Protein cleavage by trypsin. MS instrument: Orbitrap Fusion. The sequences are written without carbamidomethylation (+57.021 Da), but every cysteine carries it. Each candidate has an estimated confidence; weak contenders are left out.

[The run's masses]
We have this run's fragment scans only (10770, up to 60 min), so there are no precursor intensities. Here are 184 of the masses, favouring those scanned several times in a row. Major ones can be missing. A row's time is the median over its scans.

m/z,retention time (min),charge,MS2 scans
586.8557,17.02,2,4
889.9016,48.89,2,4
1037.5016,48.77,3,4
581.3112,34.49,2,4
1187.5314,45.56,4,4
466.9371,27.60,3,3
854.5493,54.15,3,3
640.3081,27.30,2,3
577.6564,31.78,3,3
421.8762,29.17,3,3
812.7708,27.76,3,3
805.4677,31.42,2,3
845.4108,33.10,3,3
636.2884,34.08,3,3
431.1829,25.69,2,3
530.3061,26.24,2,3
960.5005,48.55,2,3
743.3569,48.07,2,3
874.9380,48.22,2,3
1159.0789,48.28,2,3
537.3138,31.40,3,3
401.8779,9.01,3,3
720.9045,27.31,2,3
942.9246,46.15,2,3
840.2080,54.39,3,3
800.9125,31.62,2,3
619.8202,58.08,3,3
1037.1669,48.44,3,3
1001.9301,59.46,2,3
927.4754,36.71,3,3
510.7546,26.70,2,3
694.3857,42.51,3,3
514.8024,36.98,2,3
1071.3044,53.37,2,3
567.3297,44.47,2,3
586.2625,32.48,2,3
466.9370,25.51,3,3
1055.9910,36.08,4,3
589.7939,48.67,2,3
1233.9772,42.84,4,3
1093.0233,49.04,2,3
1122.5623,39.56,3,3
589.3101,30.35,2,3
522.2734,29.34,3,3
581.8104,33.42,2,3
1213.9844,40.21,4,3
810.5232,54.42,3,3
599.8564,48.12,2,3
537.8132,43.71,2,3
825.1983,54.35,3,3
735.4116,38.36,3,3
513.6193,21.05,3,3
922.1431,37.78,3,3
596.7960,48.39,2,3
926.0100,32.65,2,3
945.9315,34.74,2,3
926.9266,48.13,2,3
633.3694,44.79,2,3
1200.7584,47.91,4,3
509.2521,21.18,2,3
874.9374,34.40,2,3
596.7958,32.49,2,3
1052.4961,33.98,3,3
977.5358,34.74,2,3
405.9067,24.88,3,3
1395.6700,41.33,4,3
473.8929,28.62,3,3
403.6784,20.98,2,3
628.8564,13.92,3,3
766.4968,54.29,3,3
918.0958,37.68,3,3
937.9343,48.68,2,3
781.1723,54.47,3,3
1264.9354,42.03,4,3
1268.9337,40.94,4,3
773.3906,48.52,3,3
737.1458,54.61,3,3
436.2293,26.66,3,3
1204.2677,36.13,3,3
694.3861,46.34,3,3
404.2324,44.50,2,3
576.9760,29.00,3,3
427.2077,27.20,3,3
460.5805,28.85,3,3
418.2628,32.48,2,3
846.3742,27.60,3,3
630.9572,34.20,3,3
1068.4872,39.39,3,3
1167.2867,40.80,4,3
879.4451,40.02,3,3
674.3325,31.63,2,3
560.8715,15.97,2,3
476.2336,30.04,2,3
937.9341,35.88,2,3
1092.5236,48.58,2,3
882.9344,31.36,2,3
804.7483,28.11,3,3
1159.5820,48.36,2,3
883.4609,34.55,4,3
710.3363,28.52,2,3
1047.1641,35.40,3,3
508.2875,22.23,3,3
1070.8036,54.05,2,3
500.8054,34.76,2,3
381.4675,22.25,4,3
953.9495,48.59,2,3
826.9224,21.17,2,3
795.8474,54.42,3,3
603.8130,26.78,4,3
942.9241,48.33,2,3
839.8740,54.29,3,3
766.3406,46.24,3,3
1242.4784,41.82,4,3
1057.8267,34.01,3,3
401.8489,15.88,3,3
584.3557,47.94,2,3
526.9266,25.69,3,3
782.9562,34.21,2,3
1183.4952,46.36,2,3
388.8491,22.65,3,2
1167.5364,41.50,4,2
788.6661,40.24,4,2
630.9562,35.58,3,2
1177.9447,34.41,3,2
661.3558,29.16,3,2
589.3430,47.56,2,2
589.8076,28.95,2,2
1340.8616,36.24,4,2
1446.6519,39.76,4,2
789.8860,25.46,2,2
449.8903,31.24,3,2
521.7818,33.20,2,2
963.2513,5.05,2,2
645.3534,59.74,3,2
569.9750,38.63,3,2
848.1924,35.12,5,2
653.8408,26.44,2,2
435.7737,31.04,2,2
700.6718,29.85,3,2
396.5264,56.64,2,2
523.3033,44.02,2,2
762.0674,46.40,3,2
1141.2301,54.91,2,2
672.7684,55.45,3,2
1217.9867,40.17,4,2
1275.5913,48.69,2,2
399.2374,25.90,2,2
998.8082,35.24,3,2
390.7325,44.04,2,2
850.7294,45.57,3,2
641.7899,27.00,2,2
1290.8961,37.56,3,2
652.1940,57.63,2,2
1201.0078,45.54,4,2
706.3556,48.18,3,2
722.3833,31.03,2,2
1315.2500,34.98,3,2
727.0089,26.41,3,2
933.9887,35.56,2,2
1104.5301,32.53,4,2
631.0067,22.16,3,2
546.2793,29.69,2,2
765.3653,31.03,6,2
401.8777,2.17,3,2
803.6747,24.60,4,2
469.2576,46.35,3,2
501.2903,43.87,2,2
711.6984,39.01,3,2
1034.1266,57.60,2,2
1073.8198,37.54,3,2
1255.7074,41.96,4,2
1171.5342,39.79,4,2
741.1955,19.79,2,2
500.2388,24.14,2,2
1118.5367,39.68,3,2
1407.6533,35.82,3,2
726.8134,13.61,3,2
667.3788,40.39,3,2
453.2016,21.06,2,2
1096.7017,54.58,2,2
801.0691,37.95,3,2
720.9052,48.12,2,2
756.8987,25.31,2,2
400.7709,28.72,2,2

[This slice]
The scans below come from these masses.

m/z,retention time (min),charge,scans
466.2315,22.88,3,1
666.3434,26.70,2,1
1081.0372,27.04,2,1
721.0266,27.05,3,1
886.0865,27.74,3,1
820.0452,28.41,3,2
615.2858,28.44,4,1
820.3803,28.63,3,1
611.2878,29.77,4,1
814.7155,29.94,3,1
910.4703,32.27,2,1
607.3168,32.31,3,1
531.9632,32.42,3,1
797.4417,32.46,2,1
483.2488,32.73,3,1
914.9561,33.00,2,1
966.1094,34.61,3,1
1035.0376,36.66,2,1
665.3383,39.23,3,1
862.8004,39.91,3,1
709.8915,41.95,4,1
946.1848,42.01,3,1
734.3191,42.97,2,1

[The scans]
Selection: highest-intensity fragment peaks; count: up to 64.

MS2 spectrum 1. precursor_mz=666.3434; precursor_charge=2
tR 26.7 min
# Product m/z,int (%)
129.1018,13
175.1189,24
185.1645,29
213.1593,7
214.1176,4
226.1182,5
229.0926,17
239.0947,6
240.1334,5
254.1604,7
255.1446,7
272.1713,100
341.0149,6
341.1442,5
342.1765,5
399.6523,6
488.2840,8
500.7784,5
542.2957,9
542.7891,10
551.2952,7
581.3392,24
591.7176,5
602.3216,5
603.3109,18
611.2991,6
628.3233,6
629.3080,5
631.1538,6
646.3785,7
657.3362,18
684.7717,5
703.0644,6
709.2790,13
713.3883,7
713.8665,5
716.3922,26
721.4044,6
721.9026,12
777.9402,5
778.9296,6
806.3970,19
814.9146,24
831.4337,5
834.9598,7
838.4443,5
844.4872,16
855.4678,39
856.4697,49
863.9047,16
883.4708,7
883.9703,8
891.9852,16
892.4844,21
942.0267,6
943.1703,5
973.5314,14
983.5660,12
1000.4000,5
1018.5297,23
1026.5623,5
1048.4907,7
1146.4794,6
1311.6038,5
Candidate: ETQEKIDEIAR
Reliability: 95%
Also possible: ETQEKIEEVAR - 5%
Peak annotations, taking the likeliest candidate: 175.12 (y1) | 341.14 (b3-H2O) | 488.28 (y4) | 542.30 (y9-H2O++) | 542.79 (y9-NH3++) | 551.30 (y9++) | 603.31 (y5) | 657.34 (precursor-H2O++) | 716.39 (y6) | 844.49 (y7) | 973.53 (y8)

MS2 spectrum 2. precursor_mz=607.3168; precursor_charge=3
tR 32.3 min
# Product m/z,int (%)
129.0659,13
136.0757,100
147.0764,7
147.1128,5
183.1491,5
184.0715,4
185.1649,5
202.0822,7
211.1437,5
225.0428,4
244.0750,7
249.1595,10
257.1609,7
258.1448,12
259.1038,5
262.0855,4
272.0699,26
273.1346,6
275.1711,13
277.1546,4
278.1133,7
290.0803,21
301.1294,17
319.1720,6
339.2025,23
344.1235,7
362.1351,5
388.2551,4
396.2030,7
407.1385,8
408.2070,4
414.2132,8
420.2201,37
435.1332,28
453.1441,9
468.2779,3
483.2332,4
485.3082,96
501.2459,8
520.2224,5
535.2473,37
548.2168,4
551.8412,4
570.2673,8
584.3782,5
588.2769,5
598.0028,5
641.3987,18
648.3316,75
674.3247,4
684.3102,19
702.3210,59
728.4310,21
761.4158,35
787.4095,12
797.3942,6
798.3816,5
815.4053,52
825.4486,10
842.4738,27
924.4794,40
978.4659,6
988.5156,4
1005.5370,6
Candidate: HYLSSNLYNSGVPLQK
Reliability: 99%
Peak annotations: 136.08 (imm(Y)) | 147.11 (y1) | 183.15 (internal PL-CO) | 184.07 (internal SN-H2O) | 202.08 (internal SN) | 211.14 (internal PL) | 249.16 (internal YL-CO) | 257.16 (y2-H2O) | 258.14 (y2-NH3) | 259.10 (internal NSG) | 273.13 (a2) | 275.17 (y2) | 277.15 (internal YL) | 278.11 (internal YN) | 301.13 (b2) | 339.20 (internal PLQ) | 388.26 (y3) | 396.20 (b3-H2O) | 408.21 (b7++) | 414.21 (b3) | 468.28 (y4-NH3) | 483.23 (b4-H2O) | 485.31 (y4) | 501.25 (b4) | 570.27 (b5-H2O) | 584.38 (y5) | 588.28 (b5) | 641.40 (y6) | 674.32 (a6) | 684.31 (b6-H2O) | 702.32 (b6) | 728.43 (y7) | 787.41 (a7) | 797.39 (b7-H2O) | 798.38 (b7-NH3) | 815.41 (b7) | 825.45 (y8-NH3) | 842.47 (y8) | 978.47 (b8) | 988.52 (y9-NH3) | 1005.54 (y9)

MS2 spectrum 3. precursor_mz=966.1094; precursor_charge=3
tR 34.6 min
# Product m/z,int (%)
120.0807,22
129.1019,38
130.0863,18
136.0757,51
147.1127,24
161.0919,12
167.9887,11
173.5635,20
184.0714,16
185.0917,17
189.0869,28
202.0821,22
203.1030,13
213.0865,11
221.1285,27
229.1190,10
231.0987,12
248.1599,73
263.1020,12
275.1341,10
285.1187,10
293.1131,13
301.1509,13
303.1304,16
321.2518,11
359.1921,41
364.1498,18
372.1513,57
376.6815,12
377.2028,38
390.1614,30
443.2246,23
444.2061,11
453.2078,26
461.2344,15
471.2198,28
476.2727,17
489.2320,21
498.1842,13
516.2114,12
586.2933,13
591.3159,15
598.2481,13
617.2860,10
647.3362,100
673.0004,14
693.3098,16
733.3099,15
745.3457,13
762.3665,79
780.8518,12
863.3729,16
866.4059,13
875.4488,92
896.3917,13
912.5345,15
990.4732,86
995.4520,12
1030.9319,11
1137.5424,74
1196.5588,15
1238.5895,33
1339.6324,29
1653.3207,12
Candidate: TSNSVQQYKDNYETTFDLDGNVETK
Reliability: 99%
Peak annotations: 120.08 (imm(F)) | 129.10 (y1-H2O) | 130.09 (y1-NH3) | 136.08 (imm(Y)) | 147.11 (y1) | 161.09 (a2) | 184.07 (internal SN-H2O) | 185.09 (internal TT-H2O) | 189.09 (b2) | 202.08 (internal SN) | 203.10 (internal TT) | 213.09 (internal ET-H2O) | 229.12 (internal DL) | 231.10 (internal ET) | 248.16 (y2) | 263.10 (internal FD) | 275.13 (a3) | 285.12 (b3-H2O) | 293.11 (internal YE) | 301.15 (internal NSV) | 303.13 (b3) | 359.19 (y3-H2O) | 364.15 (internal TFD) | 372.15 (b4-H2O) | 377.20 (y3) | 390.16 (b4) | 443.22 (internal SVQQ) | 444.21 (internal NVET) | 461.23 (a5) | 471.22 (b5-H2O) | 476.27 (y4) | 489.23 (b5) | 617.29 (b6) | 647.34 (y6) | 745.35 (b7) | 762.37 (y7) | 875.45 (y8) | 990.47 (y9) | 1137.54 (y10) | 1238.59 (y11) | 1339.63 (y12)

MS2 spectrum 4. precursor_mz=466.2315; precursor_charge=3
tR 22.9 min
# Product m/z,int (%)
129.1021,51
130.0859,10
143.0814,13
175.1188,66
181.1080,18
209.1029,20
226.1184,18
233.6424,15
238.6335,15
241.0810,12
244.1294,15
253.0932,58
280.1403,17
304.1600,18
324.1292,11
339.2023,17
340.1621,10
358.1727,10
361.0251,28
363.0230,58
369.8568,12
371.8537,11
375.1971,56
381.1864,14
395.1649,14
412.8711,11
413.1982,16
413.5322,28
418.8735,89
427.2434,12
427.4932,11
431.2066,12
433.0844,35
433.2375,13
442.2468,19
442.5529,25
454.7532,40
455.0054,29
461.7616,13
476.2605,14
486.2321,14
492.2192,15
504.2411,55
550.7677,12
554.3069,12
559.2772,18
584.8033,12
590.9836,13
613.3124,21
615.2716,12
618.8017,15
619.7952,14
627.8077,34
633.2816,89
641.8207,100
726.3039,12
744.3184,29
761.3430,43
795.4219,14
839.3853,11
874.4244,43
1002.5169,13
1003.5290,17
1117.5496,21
Candidate: AAHDKLQEEAER
Reliability: 99%
Peak annotations: 143.08 (b2) | 175.12 (y1) | 280.14 (b3) | 304.16 (y2) | 324.13 (internal AHD) | 358.17 (y3-NH3) | 375.20 (y3) | 381.19 (internal HDK) | 395.16 (b4) | 418.87 (y10+++) | 442.55 (y11+++) | 486.23 (y4-H2O) | 504.24 (y4) | 550.77 (y9-NH3++) | 559.28 (y9++) | 615.27 (y5-H2O) | 618.80 (y10-H2O++) | 627.81 (y10++) | 633.28 (y5) | 744.32 (y6-NH3) | 761.34 (y6) | 874.42 (y7) | 1002.52 (y8) | 1117.55 (y9)

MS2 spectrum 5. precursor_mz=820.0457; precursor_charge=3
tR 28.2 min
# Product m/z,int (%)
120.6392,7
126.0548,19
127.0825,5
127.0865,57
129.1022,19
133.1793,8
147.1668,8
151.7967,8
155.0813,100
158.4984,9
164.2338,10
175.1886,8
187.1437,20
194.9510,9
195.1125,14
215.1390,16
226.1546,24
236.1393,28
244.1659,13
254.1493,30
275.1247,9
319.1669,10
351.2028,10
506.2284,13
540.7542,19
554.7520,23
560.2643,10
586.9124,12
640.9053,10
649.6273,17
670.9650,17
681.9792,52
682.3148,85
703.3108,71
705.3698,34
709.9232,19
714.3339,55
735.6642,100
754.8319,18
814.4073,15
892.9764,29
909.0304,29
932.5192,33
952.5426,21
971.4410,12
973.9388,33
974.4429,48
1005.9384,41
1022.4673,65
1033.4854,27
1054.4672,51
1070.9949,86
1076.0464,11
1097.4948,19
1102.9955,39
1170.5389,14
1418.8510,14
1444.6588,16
Candidate: GPVPPPMHHHHHGMGM[Oxidation]PYGGVGR
Reliability: 55%
Also possible: GPVPPPMHHHHHGM[Oxidation]GMPYGGVGR - 35%
Peak annotations, taking the likeliest candidate: 127.09 (a2) | 155.08 (b2) | 226.15 (a3) | 236.14 (b3-H2O) | 254.15 (b3) | 351.20 (b4) | 560.26 (internal PPPMH) | 705.37 (y7) | 735.66 (y20+++) | 754.83 (y14++) | 973.94 (y18-CH4SO++) | 974.44 (y18-CH4SO++ M+1) | 1005.94 (y18++) | 1022.47 (y19-CH4SO++) | 1033.49 (y11-CH4SO) | 1054.47 (y19++) | 1070.99 (y20-CH4SO++) | 1097.49 (y11) | 1103.00 (y20++) | 1444.66 (y14-CH4SO)

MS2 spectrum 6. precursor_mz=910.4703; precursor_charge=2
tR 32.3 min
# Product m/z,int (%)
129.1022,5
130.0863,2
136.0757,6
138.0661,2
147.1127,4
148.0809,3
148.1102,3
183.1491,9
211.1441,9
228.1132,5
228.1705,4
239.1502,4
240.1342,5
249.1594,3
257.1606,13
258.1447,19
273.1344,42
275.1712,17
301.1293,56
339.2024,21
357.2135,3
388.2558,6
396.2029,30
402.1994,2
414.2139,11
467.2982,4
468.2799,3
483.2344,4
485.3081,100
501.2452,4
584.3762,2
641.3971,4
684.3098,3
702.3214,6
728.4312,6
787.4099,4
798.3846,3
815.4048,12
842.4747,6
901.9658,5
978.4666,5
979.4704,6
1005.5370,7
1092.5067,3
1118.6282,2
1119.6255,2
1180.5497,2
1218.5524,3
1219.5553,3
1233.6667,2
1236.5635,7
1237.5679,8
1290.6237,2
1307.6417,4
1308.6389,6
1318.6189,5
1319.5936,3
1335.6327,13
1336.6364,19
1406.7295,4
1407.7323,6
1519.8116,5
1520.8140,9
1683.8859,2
The same neutral mass as scan 2, in a different charge state and at about the same time. Shared peaks include that scan's y2, y3, y4, y5, y6, y7, y8 and y9.
Candidate: HYLSSNLYNSGVPLQK
Reliability: 99%
Peak annotations: 129.10 (y1-H2O) | 130.09 (y1-NH3) | 136.08 (imm(Y)) | 147.11 (y1) | 183.15 (internal PL-CO) | 211.14 (internal PL) | 257.16 (y2-H2O) | 258.14 (y2-NH3) | 273.13 (a2) | 275.17 (y2) | 301.13 (b2) | 339.20 (internal PLQ) | 388.26 (y3) | 396.20 (b3-H2O) | 402.20 (internal LSSN) | 414.21 (b3) | 467.30 (y4-H2O) | 468.28 (y4-NH3) | 483.23 (b4-H2O) | 485.31 (y4) | 501.25 (b4) | 584.38 (y5) | 641.40 (y6) | 684.31 (b6-H2O) | 702.32 (b6) | 728.43 (y7) | 787.41 (a7) | 798.38 (b7-NH3) | 815.40 (b7) | 842.47 (y8) | 901.97 (precursor-NH3++) | 978.47 (b8) | 979.47 (b8 M+1) | 1005.54 (y9) | 1092.51 (b9) | 1118.63 (y10) | 1119.63 (y10 M+1) | 1218.55 (b11-H2O) | 1219.56 (b11-H2O M+1) | 1236.56 (b11) | 1237.57 (b11 M+1) | 1307.64 (a12) | 1308.64 (a12 M+1) | 1335.63 (b12) | 1336.64 (b12 M+1) | 1406.73 (y13) | 1407.73 (y13 M+1) | 1519.81 (y14)

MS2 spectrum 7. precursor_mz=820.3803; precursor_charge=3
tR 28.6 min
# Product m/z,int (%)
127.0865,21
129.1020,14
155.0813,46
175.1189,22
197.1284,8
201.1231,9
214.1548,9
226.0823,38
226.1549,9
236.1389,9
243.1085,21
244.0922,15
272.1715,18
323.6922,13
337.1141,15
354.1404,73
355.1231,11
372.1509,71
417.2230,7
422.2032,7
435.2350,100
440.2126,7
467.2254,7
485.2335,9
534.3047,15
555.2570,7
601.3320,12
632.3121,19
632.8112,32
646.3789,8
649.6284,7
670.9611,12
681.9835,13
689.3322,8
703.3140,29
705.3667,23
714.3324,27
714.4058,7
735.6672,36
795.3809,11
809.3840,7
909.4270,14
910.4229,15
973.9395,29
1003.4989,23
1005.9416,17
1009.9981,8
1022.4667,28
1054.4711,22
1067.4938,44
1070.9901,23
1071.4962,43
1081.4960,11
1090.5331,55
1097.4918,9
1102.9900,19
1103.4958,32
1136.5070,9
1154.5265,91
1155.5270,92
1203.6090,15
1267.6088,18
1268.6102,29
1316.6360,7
Candidate: GPVPPPMHHHHHGMGM[Oxidation]PYGGVGR via the M+1 peak
Reliability: 85%
Peak annotations: 127.09 (a2) | 155.08 (b2) | 175.12 (y1) | 226.15 (a3) | 236.14 (b3-H2O) | 705.37 (y7) | 735.67 (y20+++) | 909.43 (y9) | 910.42 (y9 M+1) | 973.94 (y18-CH4SO++) | 1005.94 (y18++) | 1022.47 (y19-CH4SO++) | 1054.47 (y19++) | 1070.99 (y20-CH4SO++) | 1071.50 (y20-CH4SO++ M+1) | 1097.49 (y11) | 1102.99 (y20++) | 1103.50 (y20++ M+1)

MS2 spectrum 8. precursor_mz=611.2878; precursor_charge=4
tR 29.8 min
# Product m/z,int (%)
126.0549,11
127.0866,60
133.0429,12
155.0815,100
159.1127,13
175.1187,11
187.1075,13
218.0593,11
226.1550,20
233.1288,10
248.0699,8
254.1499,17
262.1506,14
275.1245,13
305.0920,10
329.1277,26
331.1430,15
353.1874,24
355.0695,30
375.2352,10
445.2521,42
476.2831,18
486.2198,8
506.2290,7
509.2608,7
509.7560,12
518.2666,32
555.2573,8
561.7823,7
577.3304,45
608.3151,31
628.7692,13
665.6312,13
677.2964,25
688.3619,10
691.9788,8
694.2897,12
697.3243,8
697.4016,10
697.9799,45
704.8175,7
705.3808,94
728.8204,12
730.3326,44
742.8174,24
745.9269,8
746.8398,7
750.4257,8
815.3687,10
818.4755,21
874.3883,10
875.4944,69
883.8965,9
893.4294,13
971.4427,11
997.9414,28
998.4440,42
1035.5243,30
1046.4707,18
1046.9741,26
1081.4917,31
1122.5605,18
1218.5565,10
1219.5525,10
Candidate: GPVPPPMHHHHHGMGMPYGGVGR
Reliability: 99%
Peak annotations: 127.09 (a2) | 155.08 (b2) | 175.12 (y1) | 226.16 (a3) | 254.15 (b3) | 275.12 (internal HH) | 353.19 (y7++) | 445.25 (y5) | 608.32 (y6) | 665.63 (y18+++) | 697.32 (internal PPPMHH) | 697.98 (y19+++) | 730.33 (y20+++) | 746.84 (y14++) | 815.37 (y15++) | 883.90 (y16++) | 893.43 (y9) | 997.94 (y18++) | 998.44 (y18++ M+1) | 1046.47 (y19++) | 1046.97 (y19++ M+1) | 1081.49 (y11) | 1218.56 (y12) | 1219.55 (y12 M+1)

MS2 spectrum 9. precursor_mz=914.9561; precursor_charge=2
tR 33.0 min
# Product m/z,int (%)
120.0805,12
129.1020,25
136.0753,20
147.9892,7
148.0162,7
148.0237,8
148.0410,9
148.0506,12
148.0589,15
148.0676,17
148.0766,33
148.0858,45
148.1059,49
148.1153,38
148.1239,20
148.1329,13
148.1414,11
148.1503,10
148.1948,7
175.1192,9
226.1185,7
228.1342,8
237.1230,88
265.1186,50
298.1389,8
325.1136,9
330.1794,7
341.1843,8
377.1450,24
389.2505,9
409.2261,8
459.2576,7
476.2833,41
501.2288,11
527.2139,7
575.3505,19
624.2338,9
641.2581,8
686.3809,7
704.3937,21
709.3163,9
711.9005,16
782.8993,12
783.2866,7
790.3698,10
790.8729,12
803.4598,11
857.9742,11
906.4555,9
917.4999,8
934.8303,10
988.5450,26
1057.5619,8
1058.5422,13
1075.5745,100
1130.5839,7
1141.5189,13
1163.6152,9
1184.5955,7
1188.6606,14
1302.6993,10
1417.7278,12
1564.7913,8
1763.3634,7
Candidate: no peptide assigned

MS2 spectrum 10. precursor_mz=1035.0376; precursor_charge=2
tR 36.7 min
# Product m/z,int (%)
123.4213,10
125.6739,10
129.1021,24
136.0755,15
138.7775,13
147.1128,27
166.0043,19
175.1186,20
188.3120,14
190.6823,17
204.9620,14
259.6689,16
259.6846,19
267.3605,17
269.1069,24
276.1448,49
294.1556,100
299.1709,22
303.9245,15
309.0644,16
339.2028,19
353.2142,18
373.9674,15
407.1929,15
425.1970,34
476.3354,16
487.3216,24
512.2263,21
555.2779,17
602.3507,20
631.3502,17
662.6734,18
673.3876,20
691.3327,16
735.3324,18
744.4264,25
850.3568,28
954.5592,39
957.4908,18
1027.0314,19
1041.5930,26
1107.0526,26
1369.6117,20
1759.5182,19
Candidate: GVHMSTSNTISPLAADLNLK
Reliability: 99%
Peak annotations: 129.10 (a2) | 147.11 (y1) | 269.11 (internal HM) | 276.14 (b3-H2O) | 294.16 (b3) | 425.20 (b4) | 487.32 (y4) | 512.23 (b5) | 602.35 (y5) | 673.39 (y6) | 744.43 (y7) | 954.56 (y9) | 1041.59 (y10)

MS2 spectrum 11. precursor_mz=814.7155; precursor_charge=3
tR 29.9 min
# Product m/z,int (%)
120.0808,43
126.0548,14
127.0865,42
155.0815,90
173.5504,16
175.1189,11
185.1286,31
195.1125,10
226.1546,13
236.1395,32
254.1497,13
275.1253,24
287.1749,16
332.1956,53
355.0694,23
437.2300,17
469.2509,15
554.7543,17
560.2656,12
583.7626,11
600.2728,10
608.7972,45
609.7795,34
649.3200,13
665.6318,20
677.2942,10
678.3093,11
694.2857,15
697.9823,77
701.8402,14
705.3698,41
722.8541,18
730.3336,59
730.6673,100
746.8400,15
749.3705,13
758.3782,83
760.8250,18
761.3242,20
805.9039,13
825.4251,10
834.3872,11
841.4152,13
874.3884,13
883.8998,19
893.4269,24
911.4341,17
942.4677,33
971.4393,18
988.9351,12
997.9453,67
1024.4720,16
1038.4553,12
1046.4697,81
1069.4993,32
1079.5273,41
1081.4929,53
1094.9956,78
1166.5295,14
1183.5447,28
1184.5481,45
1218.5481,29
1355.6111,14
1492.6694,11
Same neutral mass as scan 8, at another charge and at about the same time. Shared peaks include that scan's y9, y11, y12, y14++, y16++, y18++, y19++ and y20+++.
Candidate: GPVPPPMHHHHHGMGMPYGGVGR
Reliability: 99%
Peak annotations: 127.09 (a2) | 155.08 (b2) | 175.12 (y1) | 195.11 (internal PP) | 226.15 (a3) | 236.14 (b3-H2O) | 254.15 (b3) | 275.13 (internal HH) | 560.27 (internal PPPMH) | 600.27 (internal PPMHH) | 609.78 (y12++) | 678.31 (y13++) | 705.37 (y7) | 730.33 (y20+++) | 730.67 (y20+++ M+1) | 746.84 (y14++) | 883.90 (y16++) | 893.43 (y9) | 997.95 (y18++) | 1024.47 (y10) | 1046.47 (y19++) | 1081.49 (y11) | 1095.00 (y20++) | 1184.55 (y22-NH3++) | 1218.55 (y12) | 1355.61 (y13) | 1492.67 (y14)
Likely also present: LAFLNGTAQQDHNAK/2 at m/z 814.41, with 185.13 (b2) | 332.20 (b3) | 469.25 (y4) | 911.43 (y8) | 1069.50 (y10) | 1183.54 (y11)

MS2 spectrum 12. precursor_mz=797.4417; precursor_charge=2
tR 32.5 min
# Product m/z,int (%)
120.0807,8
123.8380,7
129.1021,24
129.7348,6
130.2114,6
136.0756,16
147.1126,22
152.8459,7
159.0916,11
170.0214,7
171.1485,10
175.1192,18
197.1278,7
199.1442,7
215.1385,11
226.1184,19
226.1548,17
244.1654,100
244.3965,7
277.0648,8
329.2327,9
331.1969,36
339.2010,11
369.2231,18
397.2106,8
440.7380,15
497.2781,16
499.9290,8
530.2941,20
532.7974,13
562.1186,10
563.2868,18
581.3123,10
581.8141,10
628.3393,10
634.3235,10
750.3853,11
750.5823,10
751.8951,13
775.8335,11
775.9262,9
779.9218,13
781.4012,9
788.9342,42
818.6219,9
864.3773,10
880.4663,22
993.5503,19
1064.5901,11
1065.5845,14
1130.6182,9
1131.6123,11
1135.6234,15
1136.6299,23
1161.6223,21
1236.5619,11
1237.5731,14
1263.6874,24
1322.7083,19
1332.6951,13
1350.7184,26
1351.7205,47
Candidate: RFTQTFVLAAQSPK
Reliability: 99%
Peak annotations: 120.08 (imm(F)) | 129.10 (y1-H2O) | 147.11 (y1) | 226.15 (y2-H2O) | 244.17 (y2) | 331.20 (y3) | 440.74 (b7++) | 497.28 (b8++) | 530.29 (y5) | 532.80 (b9++) | 634.32 (b5) | 781.40 (b6) | 788.93 (precursor-NH3++) | 880.47 (b7) | 993.55 (b8) | 1064.59 (b9) | 1065.58 (b9 M+1) | 1135.62 (b10) | 1263.69 (b11) | 1332.70 (b12-H2O) | 1350.72 (b12)

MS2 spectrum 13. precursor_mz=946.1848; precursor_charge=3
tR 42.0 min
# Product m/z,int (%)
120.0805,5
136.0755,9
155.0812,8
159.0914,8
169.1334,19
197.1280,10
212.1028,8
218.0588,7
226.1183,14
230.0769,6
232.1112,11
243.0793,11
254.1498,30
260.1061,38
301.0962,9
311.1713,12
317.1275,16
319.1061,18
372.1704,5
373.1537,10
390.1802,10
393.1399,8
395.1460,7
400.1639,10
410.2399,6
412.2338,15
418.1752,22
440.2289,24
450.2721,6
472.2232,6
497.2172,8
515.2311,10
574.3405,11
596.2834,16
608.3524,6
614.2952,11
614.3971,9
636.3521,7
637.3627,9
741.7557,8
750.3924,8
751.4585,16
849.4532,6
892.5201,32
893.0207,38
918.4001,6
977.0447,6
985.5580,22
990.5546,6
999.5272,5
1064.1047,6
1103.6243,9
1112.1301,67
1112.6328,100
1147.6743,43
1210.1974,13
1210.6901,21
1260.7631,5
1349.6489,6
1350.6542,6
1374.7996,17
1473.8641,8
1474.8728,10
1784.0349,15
Candidate: VCGTPVPGVWPNVVNLPLWHTLRPK
Reliability: 99%
Peak annotations: 155.08 (internal PG) | 159.09 (imm(W)) | 169.13 (internal PV-CO) | 197.13 (internal PV) | 212.10 (internal PN) | 218.06 (internal CG) | 232.11 (a2) | 254.15 (internal VPG) | 260.11 (b2) | 301.10 (internal CGT-H2O) | 311.17 (internal PNV) | 317.13 (b3) | 319.11 (internal CGT) | 390.18 (a4) | 400.16 (b4-H2O) | 410.24 (internal PNVV) | 418.18 (b4) | 440.23 (internal PGVW) | 450.27 (internal PVPGV) | 497.22 (b5-H2O) | 515.23 (b5) | 574.34 (y9++) | 596.28 (b6-H2O) | 614.30 (b6) | 614.40 (y5) | 636.35 (internal PVPGVW) | 637.36 (internal PNVVNL) | 751.46 (y6) | 892.52 (y15++) | 893.02 (y15++ M+1) | 977.04 (y16-NH3++) | 985.56 (y16++) | 1103.62 (y19-NH3++) | 1112.13 (y19++) | 1112.63 (y19++ M+1) | 1147.67 (y9) | 1210.20 (y21++) | 1210.69 (y21++ M+1) | 1260.76 (y10) | 1374.80 (y11) | 1473.86 (y12) | 1474.87 (y12 M+1) | 1784.03 (y15)

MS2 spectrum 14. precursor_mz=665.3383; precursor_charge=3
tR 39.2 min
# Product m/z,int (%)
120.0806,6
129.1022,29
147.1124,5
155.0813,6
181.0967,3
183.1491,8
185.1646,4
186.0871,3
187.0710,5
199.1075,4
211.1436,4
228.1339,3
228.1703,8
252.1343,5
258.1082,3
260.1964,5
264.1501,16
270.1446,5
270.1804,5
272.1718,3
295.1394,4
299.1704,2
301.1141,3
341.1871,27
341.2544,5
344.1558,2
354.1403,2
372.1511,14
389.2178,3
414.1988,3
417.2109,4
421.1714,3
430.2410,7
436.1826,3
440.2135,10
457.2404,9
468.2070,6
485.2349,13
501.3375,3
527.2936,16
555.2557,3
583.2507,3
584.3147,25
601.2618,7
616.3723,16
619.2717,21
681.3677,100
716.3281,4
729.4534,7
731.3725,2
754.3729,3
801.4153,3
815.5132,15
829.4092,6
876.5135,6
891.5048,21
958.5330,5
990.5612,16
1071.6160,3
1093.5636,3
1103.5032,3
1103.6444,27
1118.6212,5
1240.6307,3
Candidate: ADANIPTAFSDPLPGPSAPR
Reliability: 99%
Peak annotations: 120.08 (imm(F)) | 155.08 (internal PG) | 181.10 (internal PT-H2O) | 183.15 (internal IP-CO) | 186.09 (internal AN) | 187.07 (b2) | 199.11 (internal PT) | 211.14 (internal IP) | 228.13 (internal NI) | 252.13 (internal PGP) | 258.11 (b3) | 264.15 (y5++) | 270.14 (internal PTA) | 272.17 (y2) | 299.17 (internal ANI) | 301.11 (internal DAN) | 341.19 (y7++) | 344.16 (a4) | 354.14 (b4-H2O) | 372.15 (b4) | 389.22 (y8-NH3++) | 414.20 (internal DANI) | 417.21 (internal PTAF) | 421.17 (internal AFSD) | 430.24 (y4) | 457.24 (a5) | 468.21 (b5-NH3) | 485.23 (b5) | 527.29 (y5) | 584.31 (y6) | 619.27 (internal PTAFSD) | 681.37 (y7) | 754.37 (b8) | 891.50 (y9) | 1093.56 (y11) | 1103.50 (b11) | 1240.63 (y12)

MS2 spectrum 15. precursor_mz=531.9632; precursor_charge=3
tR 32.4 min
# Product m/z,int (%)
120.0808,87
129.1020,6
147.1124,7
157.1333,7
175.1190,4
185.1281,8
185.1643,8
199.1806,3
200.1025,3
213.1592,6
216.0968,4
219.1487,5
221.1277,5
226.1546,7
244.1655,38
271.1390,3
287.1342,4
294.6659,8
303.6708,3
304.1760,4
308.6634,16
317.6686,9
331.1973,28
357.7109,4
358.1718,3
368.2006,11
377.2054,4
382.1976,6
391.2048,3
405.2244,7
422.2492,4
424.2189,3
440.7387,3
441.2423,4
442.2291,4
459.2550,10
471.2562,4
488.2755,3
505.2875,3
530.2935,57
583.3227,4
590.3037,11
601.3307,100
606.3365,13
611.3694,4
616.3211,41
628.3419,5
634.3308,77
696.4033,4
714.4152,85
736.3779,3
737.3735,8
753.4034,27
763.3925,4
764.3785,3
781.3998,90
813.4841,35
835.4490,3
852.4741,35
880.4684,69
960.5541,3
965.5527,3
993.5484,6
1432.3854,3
Same neutral mass as scan 12, in a different charge state and at about the same time. Shared peaks include scan 12's b6, b7, b7++, b8, y1, y2, y3 and y5.
Candidate: RFTQTFVLAAQSPK
Reliability: 99%
Peak annotations: 120.08 (imm(F)) | 129.10 (y1-H2O) | 147.11 (y1) | 157.13 (internal LA-CO) | 185.13 (internal LA) | 185.16 (internal VL-CO) | 200.10 (internal AQ) | 213.16 (internal VL) | 216.10 (internal QS) | 221.13 (y4-H2O++) | 226.15 (y2-H2O) | 244.17 (y2) | 271.14 (internal AAQ) | 287.13 (internal AQS) | 304.18 (b2) | 308.66 (b5-H2O++) | 317.67 (b5++) | 331.20 (y3) | 357.71 (y7++) | 358.17 (internal AAQS) | 382.20 (b6-H2O++) | 391.20 (b6++) | 405.22 (b3) | 440.74 (b7++) | 441.24 (y4-H2O) | 442.23 (y4-NH3) | 459.26 (y4) | 488.28 (b8-H2O++) | 530.29 (y5) | 583.32 (y6-H2O) | 601.33 (y6) | 606.34 (a5) | 616.32 (b5-H2O) | 634.33 (b5) | 696.40 (y7-H2O) | 714.42 (y7) | 753.40 (a6) | 763.39 (b6-H2O) | 764.38 (b6-NH3) | 781.40 (b6) | 813.48 (y8) | 852.47 (a7) | 880.47 (b7) | 960.55 (y9) | 965.55 (a8) | 993.55 (b8)

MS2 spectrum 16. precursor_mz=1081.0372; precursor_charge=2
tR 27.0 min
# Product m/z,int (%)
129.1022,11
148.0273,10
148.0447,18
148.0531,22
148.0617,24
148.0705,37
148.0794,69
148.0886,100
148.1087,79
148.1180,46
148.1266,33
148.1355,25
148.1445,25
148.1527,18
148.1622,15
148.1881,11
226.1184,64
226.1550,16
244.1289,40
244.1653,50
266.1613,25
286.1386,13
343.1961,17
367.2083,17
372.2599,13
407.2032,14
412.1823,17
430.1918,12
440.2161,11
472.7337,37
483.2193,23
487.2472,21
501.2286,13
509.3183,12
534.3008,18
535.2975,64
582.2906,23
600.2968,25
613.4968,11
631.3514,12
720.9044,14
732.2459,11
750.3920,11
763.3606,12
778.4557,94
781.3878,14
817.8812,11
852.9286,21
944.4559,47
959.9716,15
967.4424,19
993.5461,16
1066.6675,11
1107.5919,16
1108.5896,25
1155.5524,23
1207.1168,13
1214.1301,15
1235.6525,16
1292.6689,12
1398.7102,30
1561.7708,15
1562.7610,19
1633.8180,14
Candidate: GSVVDAAYYQNSQPATHKPK
Reliability: 99%
Peak annotations: 129.10 (y1-H2O) | 226.12 (b3-H2O) | 226.16 (y2-H2O) | 244.13 (b3) | 244.17 (y2) | 286.14 (internal VDA) | 343.20 (b4) | 367.21 (internal THK) | 372.26 (y3) | 407.20 (internal PATH) | 440.22 (b5-H2O) | 509.32 (y4) | 535.30 (internal PATHK) | 582.29 (b7-H2O) | 600.30 (b7) | 763.36 (b8) | 778.46 (y7) | 781.39 (y13++) | 993.55 (y9) | 1107.59 (y10) | 1235.65 (y11) | 1398.71 (y12) | 1561.77 (y13) | 1562.76 (y13 M+1)

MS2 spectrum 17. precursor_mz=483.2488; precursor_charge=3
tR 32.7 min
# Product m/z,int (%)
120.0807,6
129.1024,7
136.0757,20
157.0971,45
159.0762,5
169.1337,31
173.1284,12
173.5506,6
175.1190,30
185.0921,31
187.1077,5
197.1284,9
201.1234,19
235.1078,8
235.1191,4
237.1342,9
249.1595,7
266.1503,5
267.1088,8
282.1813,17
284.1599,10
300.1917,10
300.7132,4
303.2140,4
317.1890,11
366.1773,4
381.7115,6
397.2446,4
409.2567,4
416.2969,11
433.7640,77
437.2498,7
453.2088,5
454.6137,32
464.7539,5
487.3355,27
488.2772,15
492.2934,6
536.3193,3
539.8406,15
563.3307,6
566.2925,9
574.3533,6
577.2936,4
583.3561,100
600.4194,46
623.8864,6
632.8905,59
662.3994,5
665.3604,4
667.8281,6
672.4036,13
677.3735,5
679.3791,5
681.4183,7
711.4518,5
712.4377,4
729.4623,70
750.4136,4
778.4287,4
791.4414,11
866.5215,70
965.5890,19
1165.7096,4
Candidate: LYENHENLFLR
Reliability: 90%
Peak annotations: 120.08 (imm(F)) | 136.08 (imm(Y)) | 175.12 (y1) | 249.16 (a2) | 464.75 (y7++) | 577.29 (y9-H2O++) | 662.40 (y5) | 667.83 (y10++) | 791.44 (y6)
Likely also present: SPVSLVHELALKR/3 at m/z 483.62, with 185.09 (b2) | 284.16 (b3) | 303.21 (y2) | 416.30 (y3) | 487.34 (y4) | 600.42 (y5) | 729.46 (y6) | 866.52 (y7) | 965.59 (y8) | 1165.71 (y10)

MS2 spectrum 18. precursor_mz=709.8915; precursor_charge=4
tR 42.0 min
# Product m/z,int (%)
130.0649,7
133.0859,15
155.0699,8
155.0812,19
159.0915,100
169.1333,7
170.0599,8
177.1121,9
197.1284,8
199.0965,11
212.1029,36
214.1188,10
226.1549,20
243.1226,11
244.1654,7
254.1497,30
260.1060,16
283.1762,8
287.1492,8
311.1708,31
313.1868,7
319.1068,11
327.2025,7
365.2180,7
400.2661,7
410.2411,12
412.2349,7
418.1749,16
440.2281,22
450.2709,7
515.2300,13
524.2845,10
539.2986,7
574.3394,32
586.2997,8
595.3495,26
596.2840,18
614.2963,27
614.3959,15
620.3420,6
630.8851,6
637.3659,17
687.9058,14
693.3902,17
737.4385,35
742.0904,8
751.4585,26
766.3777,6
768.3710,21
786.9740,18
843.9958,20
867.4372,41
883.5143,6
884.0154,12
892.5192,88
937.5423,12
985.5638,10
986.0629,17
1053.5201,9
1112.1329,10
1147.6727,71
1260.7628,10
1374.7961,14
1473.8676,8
The same neutral mass as scan 13, in a different charge state and at about the same time. Shared peaks include that scan's y9, y9++, y10, y11, y12, y15++, y16++ and y19++.
Candidate: VCGTPVPGVWPNVVNLPLWHTLRPK
Reliability: 99%
Peak annotations: 155.08 (internal PG) | 159.09 (imm(W)) | 169.13 (internal PV-CO) | 197.13 (internal PV) | 212.10 (internal PN) | 214.12 (internal NV) | 226.15 (y2-H2O) | 244.17 (y2) | 254.15 (internal VPG) | 260.11 (b2) | 311.17 (internal PNV) | 313.19 (y7+++) | 319.11 (internal CGT) | 327.20 (internal VNL) | 400.27 (y3) | 410.24 (internal PNVV) | 418.17 (b4) | 440.23 (internal PGVW) | 450.27 (internal PVPGV) | 515.23 (b5) | 524.28 (internal PNVVN) | 574.34 (y9++) | 586.30 (a6) | 595.35 (y15+++) | 596.28 (b6-H2O) | 614.30 (b6) | 614.40 (y5) | 630.89 (y10++) | 637.37 (internal PNVVNL) | 687.91 (y11++) | 737.44 (y12++) | 751.46 (y6) | 768.37 (b8) | 786.97 (y13++) | 844.00 (y14++) | 867.44 (b9) | 883.51 (y15-H2O++) | 884.02 (y15-NH3++) | 892.52 (y15++) | 937.54 (y7) | 985.56 (y16++) | 986.06 (y16++ M+1) | 1053.52 (b10) | 1112.13 (y19++) | 1147.67 (y9) | 1260.76 (y10) | 1374.80 (y11) | 1473.87 (y12)

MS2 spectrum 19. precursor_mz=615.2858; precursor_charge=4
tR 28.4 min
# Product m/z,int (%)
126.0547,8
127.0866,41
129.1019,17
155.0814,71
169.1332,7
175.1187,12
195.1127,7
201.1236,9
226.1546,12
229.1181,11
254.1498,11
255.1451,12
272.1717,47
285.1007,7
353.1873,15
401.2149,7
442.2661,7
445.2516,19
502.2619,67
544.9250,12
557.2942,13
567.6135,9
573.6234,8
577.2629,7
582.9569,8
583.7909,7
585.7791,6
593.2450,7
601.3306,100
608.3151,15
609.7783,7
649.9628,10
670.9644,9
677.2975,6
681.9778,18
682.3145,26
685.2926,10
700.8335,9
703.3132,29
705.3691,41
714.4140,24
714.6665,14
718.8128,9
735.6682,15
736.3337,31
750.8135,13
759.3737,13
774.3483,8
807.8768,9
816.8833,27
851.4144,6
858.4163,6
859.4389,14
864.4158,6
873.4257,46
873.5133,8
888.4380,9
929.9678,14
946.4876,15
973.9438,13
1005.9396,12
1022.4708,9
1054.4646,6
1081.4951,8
Relative to scan 11, this peptide measures about 15.99 Da heavier. Shared peaks include that scan's b2, b3, y1, y7, y11 and y12++. Shifted by that mass, divided by the ion's charge: that scan's y18++ to 1005.94, y19++ to 1054.46, y20+++ to 735.67.
Candidate: GPVPPPM[Oxidation]HHHHHGMGMPYGGVGR
Reliability: 85%
Peak annotations: 127.09 (a2) | 155.08 (b2) | 175.12 (y1) | 226.15 (a3) | 254.15 (b3) | 353.19 (y7++) | 445.25 (y5) | 608.32 (y6) | 609.78 (y12++) | 670.96 (y18+++) | 703.31 (y19+++) | 705.37 (y7) | 735.67 (y20+++) | 774.35 (b14-H2O++) | 973.94 (y18-CH4SO++) | 1005.94 (y18++) | 1022.47 (y19-CH4SO++) | 1054.46 (y19++) | 1081.50 (y11)

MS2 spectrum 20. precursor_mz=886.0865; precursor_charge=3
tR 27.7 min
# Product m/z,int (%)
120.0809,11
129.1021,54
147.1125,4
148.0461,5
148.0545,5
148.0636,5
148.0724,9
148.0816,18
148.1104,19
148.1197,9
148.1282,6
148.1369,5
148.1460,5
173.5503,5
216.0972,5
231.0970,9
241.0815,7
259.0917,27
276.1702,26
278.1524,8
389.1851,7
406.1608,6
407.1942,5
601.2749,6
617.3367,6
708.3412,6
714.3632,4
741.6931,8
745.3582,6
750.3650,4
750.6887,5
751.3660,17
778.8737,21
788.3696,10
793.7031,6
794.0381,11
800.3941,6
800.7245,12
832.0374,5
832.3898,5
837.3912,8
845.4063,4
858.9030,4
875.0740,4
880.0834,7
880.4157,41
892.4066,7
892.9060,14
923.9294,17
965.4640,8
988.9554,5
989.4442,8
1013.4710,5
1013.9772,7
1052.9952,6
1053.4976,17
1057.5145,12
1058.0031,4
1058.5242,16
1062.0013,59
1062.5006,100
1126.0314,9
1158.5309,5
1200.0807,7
Candidate: EEFKPNKPRPCDVCGQLGHEMK
Reliability: 99%
Peak annotations: 120.08 (imm(F)) | 129.10 (y1-H2O) | 147.11 (y1) | 231.10 (a2) | 241.08 (b2-H2O) | 259.09 (b2) | 278.15 (y2) | 389.19 (y3-H2O) | 406.16 (b3) | 407.19 (y3) | 601.27 (y5) | 714.36 (y6) | 745.36 (b6) | 880.08 (precursor-H2O+++) | 880.42 (precursor-NH3+++) | 892.41 (y15++) | 892.91 (y15++ M+1) | 1013.47 (y17++) | 1013.98 (y17++ M+1) | 1053.00 (y18-H2O++) | 1053.50 (y18-NH3++) | 1062.00 (y18++) | 1062.50 (y18++ M+1) | 1126.03 (y19++) | 1158.53 (y10)

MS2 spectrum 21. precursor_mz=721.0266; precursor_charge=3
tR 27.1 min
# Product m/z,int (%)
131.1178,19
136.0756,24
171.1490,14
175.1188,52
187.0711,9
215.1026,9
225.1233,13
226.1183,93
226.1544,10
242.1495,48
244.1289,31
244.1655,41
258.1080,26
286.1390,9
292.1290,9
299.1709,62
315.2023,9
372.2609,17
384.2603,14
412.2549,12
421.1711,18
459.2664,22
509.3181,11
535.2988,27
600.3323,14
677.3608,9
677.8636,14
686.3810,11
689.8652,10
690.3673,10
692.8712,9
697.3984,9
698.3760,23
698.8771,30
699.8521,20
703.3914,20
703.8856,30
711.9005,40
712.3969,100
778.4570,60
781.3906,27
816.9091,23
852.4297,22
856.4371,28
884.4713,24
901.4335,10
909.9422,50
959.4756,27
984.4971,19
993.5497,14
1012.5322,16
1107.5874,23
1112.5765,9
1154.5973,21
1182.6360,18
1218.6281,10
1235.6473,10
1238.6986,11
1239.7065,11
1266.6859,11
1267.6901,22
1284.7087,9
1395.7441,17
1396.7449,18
Same neutral mass as scan 16, at another charge and at about the same time. The peaks in common include scan 16's y2, y3, y4, y7, y9, y10, y11 and y13++.
Candidate: GSVVDAAYYQNSQPATHKPK
Reliability: 99%
Peak annotations: 136.08 (imm(Y)) | 226.12 (b3-H2O) | 226.15 (y2-H2O) | 244.13 (b3) | 244.17 (y2) | 258.11 (internal DAA) | 286.14 (internal VDA) | 372.26 (y3) | 421.17 (internal DAAY) | 509.32 (y4) | 535.30 (internal PATHK) | 778.46 (y7) | 781.39 (y13++) | 816.91 (y14++) | 852.43 (y15++) | 901.43 (y16-NH3++) | 909.94 (y16++) | 993.55 (y9) | 1107.59 (y10) | 1218.63 (y11-NH3) | 1235.65 (y11)

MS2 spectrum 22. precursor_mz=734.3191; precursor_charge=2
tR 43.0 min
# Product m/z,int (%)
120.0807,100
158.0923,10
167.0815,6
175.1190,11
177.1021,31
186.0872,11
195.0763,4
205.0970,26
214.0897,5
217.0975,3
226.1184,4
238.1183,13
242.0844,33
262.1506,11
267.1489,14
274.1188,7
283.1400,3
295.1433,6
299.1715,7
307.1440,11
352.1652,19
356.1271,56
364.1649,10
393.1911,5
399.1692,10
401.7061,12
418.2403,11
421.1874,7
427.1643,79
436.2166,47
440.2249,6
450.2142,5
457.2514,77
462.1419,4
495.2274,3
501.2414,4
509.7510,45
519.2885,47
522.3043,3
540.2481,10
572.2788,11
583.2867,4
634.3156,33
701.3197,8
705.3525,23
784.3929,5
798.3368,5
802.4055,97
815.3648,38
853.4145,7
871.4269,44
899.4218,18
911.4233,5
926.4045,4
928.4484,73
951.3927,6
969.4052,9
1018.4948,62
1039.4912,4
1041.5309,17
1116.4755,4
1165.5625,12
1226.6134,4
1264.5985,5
Candidate: GFFFS[Phospho]PADTGVSR
Reliability: 99%
Peak annotations: 120.08 (imm(F)) | 158.09 (y1-NH3) | 175.12 (y1) | 177.10 (a2) | 205.10 (b2) | 262.15 (y2) | 267.15 (internal FF-CO) | 295.14 (internal FF) | 352.17 (b3) | 393.19 (y8-NH3++) | 401.71 (y8++) | 418.24 (y4) | 436.22 (y9-H3PO4++) | 462.14 (internal FFS[Phospho]) | 509.75 (y10-H3PO4++) | 519.29 (y5) | 583.29 (y11-H3PO4++) | 634.32 (y6) | 705.35 (y7) | 784.39 (y8-H2O) | 802.41 (y8) | 871.43 (y9-H3PO4) | 951.39 (y9-H2O) | 969.41 (y9) | 1018.49 (y10-H3PO4) | 1116.48 (y10) | 1165.56 (y11-H3PO4)

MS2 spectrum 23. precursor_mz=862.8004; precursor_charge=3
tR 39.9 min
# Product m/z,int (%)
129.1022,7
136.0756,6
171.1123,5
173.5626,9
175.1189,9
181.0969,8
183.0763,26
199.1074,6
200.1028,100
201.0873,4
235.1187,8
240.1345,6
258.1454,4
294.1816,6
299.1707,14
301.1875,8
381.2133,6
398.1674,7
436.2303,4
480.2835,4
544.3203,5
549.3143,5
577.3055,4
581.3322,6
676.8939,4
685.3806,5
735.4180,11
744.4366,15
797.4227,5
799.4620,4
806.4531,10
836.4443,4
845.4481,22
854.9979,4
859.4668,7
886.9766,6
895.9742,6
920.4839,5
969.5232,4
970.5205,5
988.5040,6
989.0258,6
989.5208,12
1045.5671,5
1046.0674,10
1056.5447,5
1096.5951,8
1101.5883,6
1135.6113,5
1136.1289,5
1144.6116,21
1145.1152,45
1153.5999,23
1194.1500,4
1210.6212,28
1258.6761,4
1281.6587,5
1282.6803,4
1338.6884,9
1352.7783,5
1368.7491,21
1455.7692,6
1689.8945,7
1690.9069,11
Candidate: AQVPTISVTPHSPGLLEDSLQQLR
Reliability: 99%
Peak annotations: 171.11 (internal GL) | 175.12 (y1) | 181.10 (internal PT-H2O) | 183.08 (b2-NH3) | 199.11 (internal PT) | 200.10 (b2) | 235.12 (internal PH) | 299.17 (b3) | 544.32 (y4) | 744.44 (y6) | 836.44 (y15-H2O++) | 845.45 (y15++) | 859.47 (y7) | 886.98 (y16-H2O++) | 895.97 (y16++) | 988.50 (y8) | 989.03 (y18++) | 989.52 (y18++ M+1) | 1045.57 (y19++) | 1046.07 (y19++ M+1) | 1101.59 (y9) | 1135.61 (y21-H2O++) | 1144.61 (y21++) | 1145.12 (y21++ M+1) | 1194.15 (y22++) | 1368.75 (y12) | 1455.77 (y13) | 1689.89 (y15) | 1690.91 (y15 M+1)

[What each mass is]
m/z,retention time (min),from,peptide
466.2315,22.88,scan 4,AAHDKLQEEAER
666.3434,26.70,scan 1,ETQEKIDEIAR
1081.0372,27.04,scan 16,GSVVDAAYYQNSQPATHKPK
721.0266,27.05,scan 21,GSVVDAAYYQNSQPATHKPK
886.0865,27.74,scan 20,EEFKPNKPRPCDVCGQLGHEMK
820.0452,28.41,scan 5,GPVPPPMHHHHHGMGM[Oxidation]PYGGVGR (site uncertain)
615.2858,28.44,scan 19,GPVPPPM[Oxidation]HHHHHGMGMPYGGVGR
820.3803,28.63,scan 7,GPVPPPMHHHHHGMGM[Oxidation]PYGGVGR via the M+1 peak
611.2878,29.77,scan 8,GPVPPPMHHHHHGMGMPYGGVGR
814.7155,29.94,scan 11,GPVPPPMHHHHHGMGMPYGGVGR
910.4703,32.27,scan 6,HYLSSNLYNSGVPLQK
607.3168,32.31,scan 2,HYLSSNLYNSGVPLQK
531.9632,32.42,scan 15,RFTQTFVLAAQSPK
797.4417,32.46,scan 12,RFTQTFVLAAQSPK
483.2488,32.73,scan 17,LYENHENLFLR
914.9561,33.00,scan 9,unknown
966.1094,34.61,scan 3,TSNSVQQYKDNYETTFDLDGNVETK
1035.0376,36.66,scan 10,GVHMSTSNTISPLAADLNLK
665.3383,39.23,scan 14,ADANIPTAFSDPLPGPSAPR
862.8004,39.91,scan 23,AQVPTISVTPHSPGLLEDSLQQLR
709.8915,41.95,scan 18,VCGTPVPGVWPNVVNLPLWHTLRPK
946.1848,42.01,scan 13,VCGTPVPGVWPNVVNLPLWHTLRPK
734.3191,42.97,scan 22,GFFFS[Phospho]PADTGVSR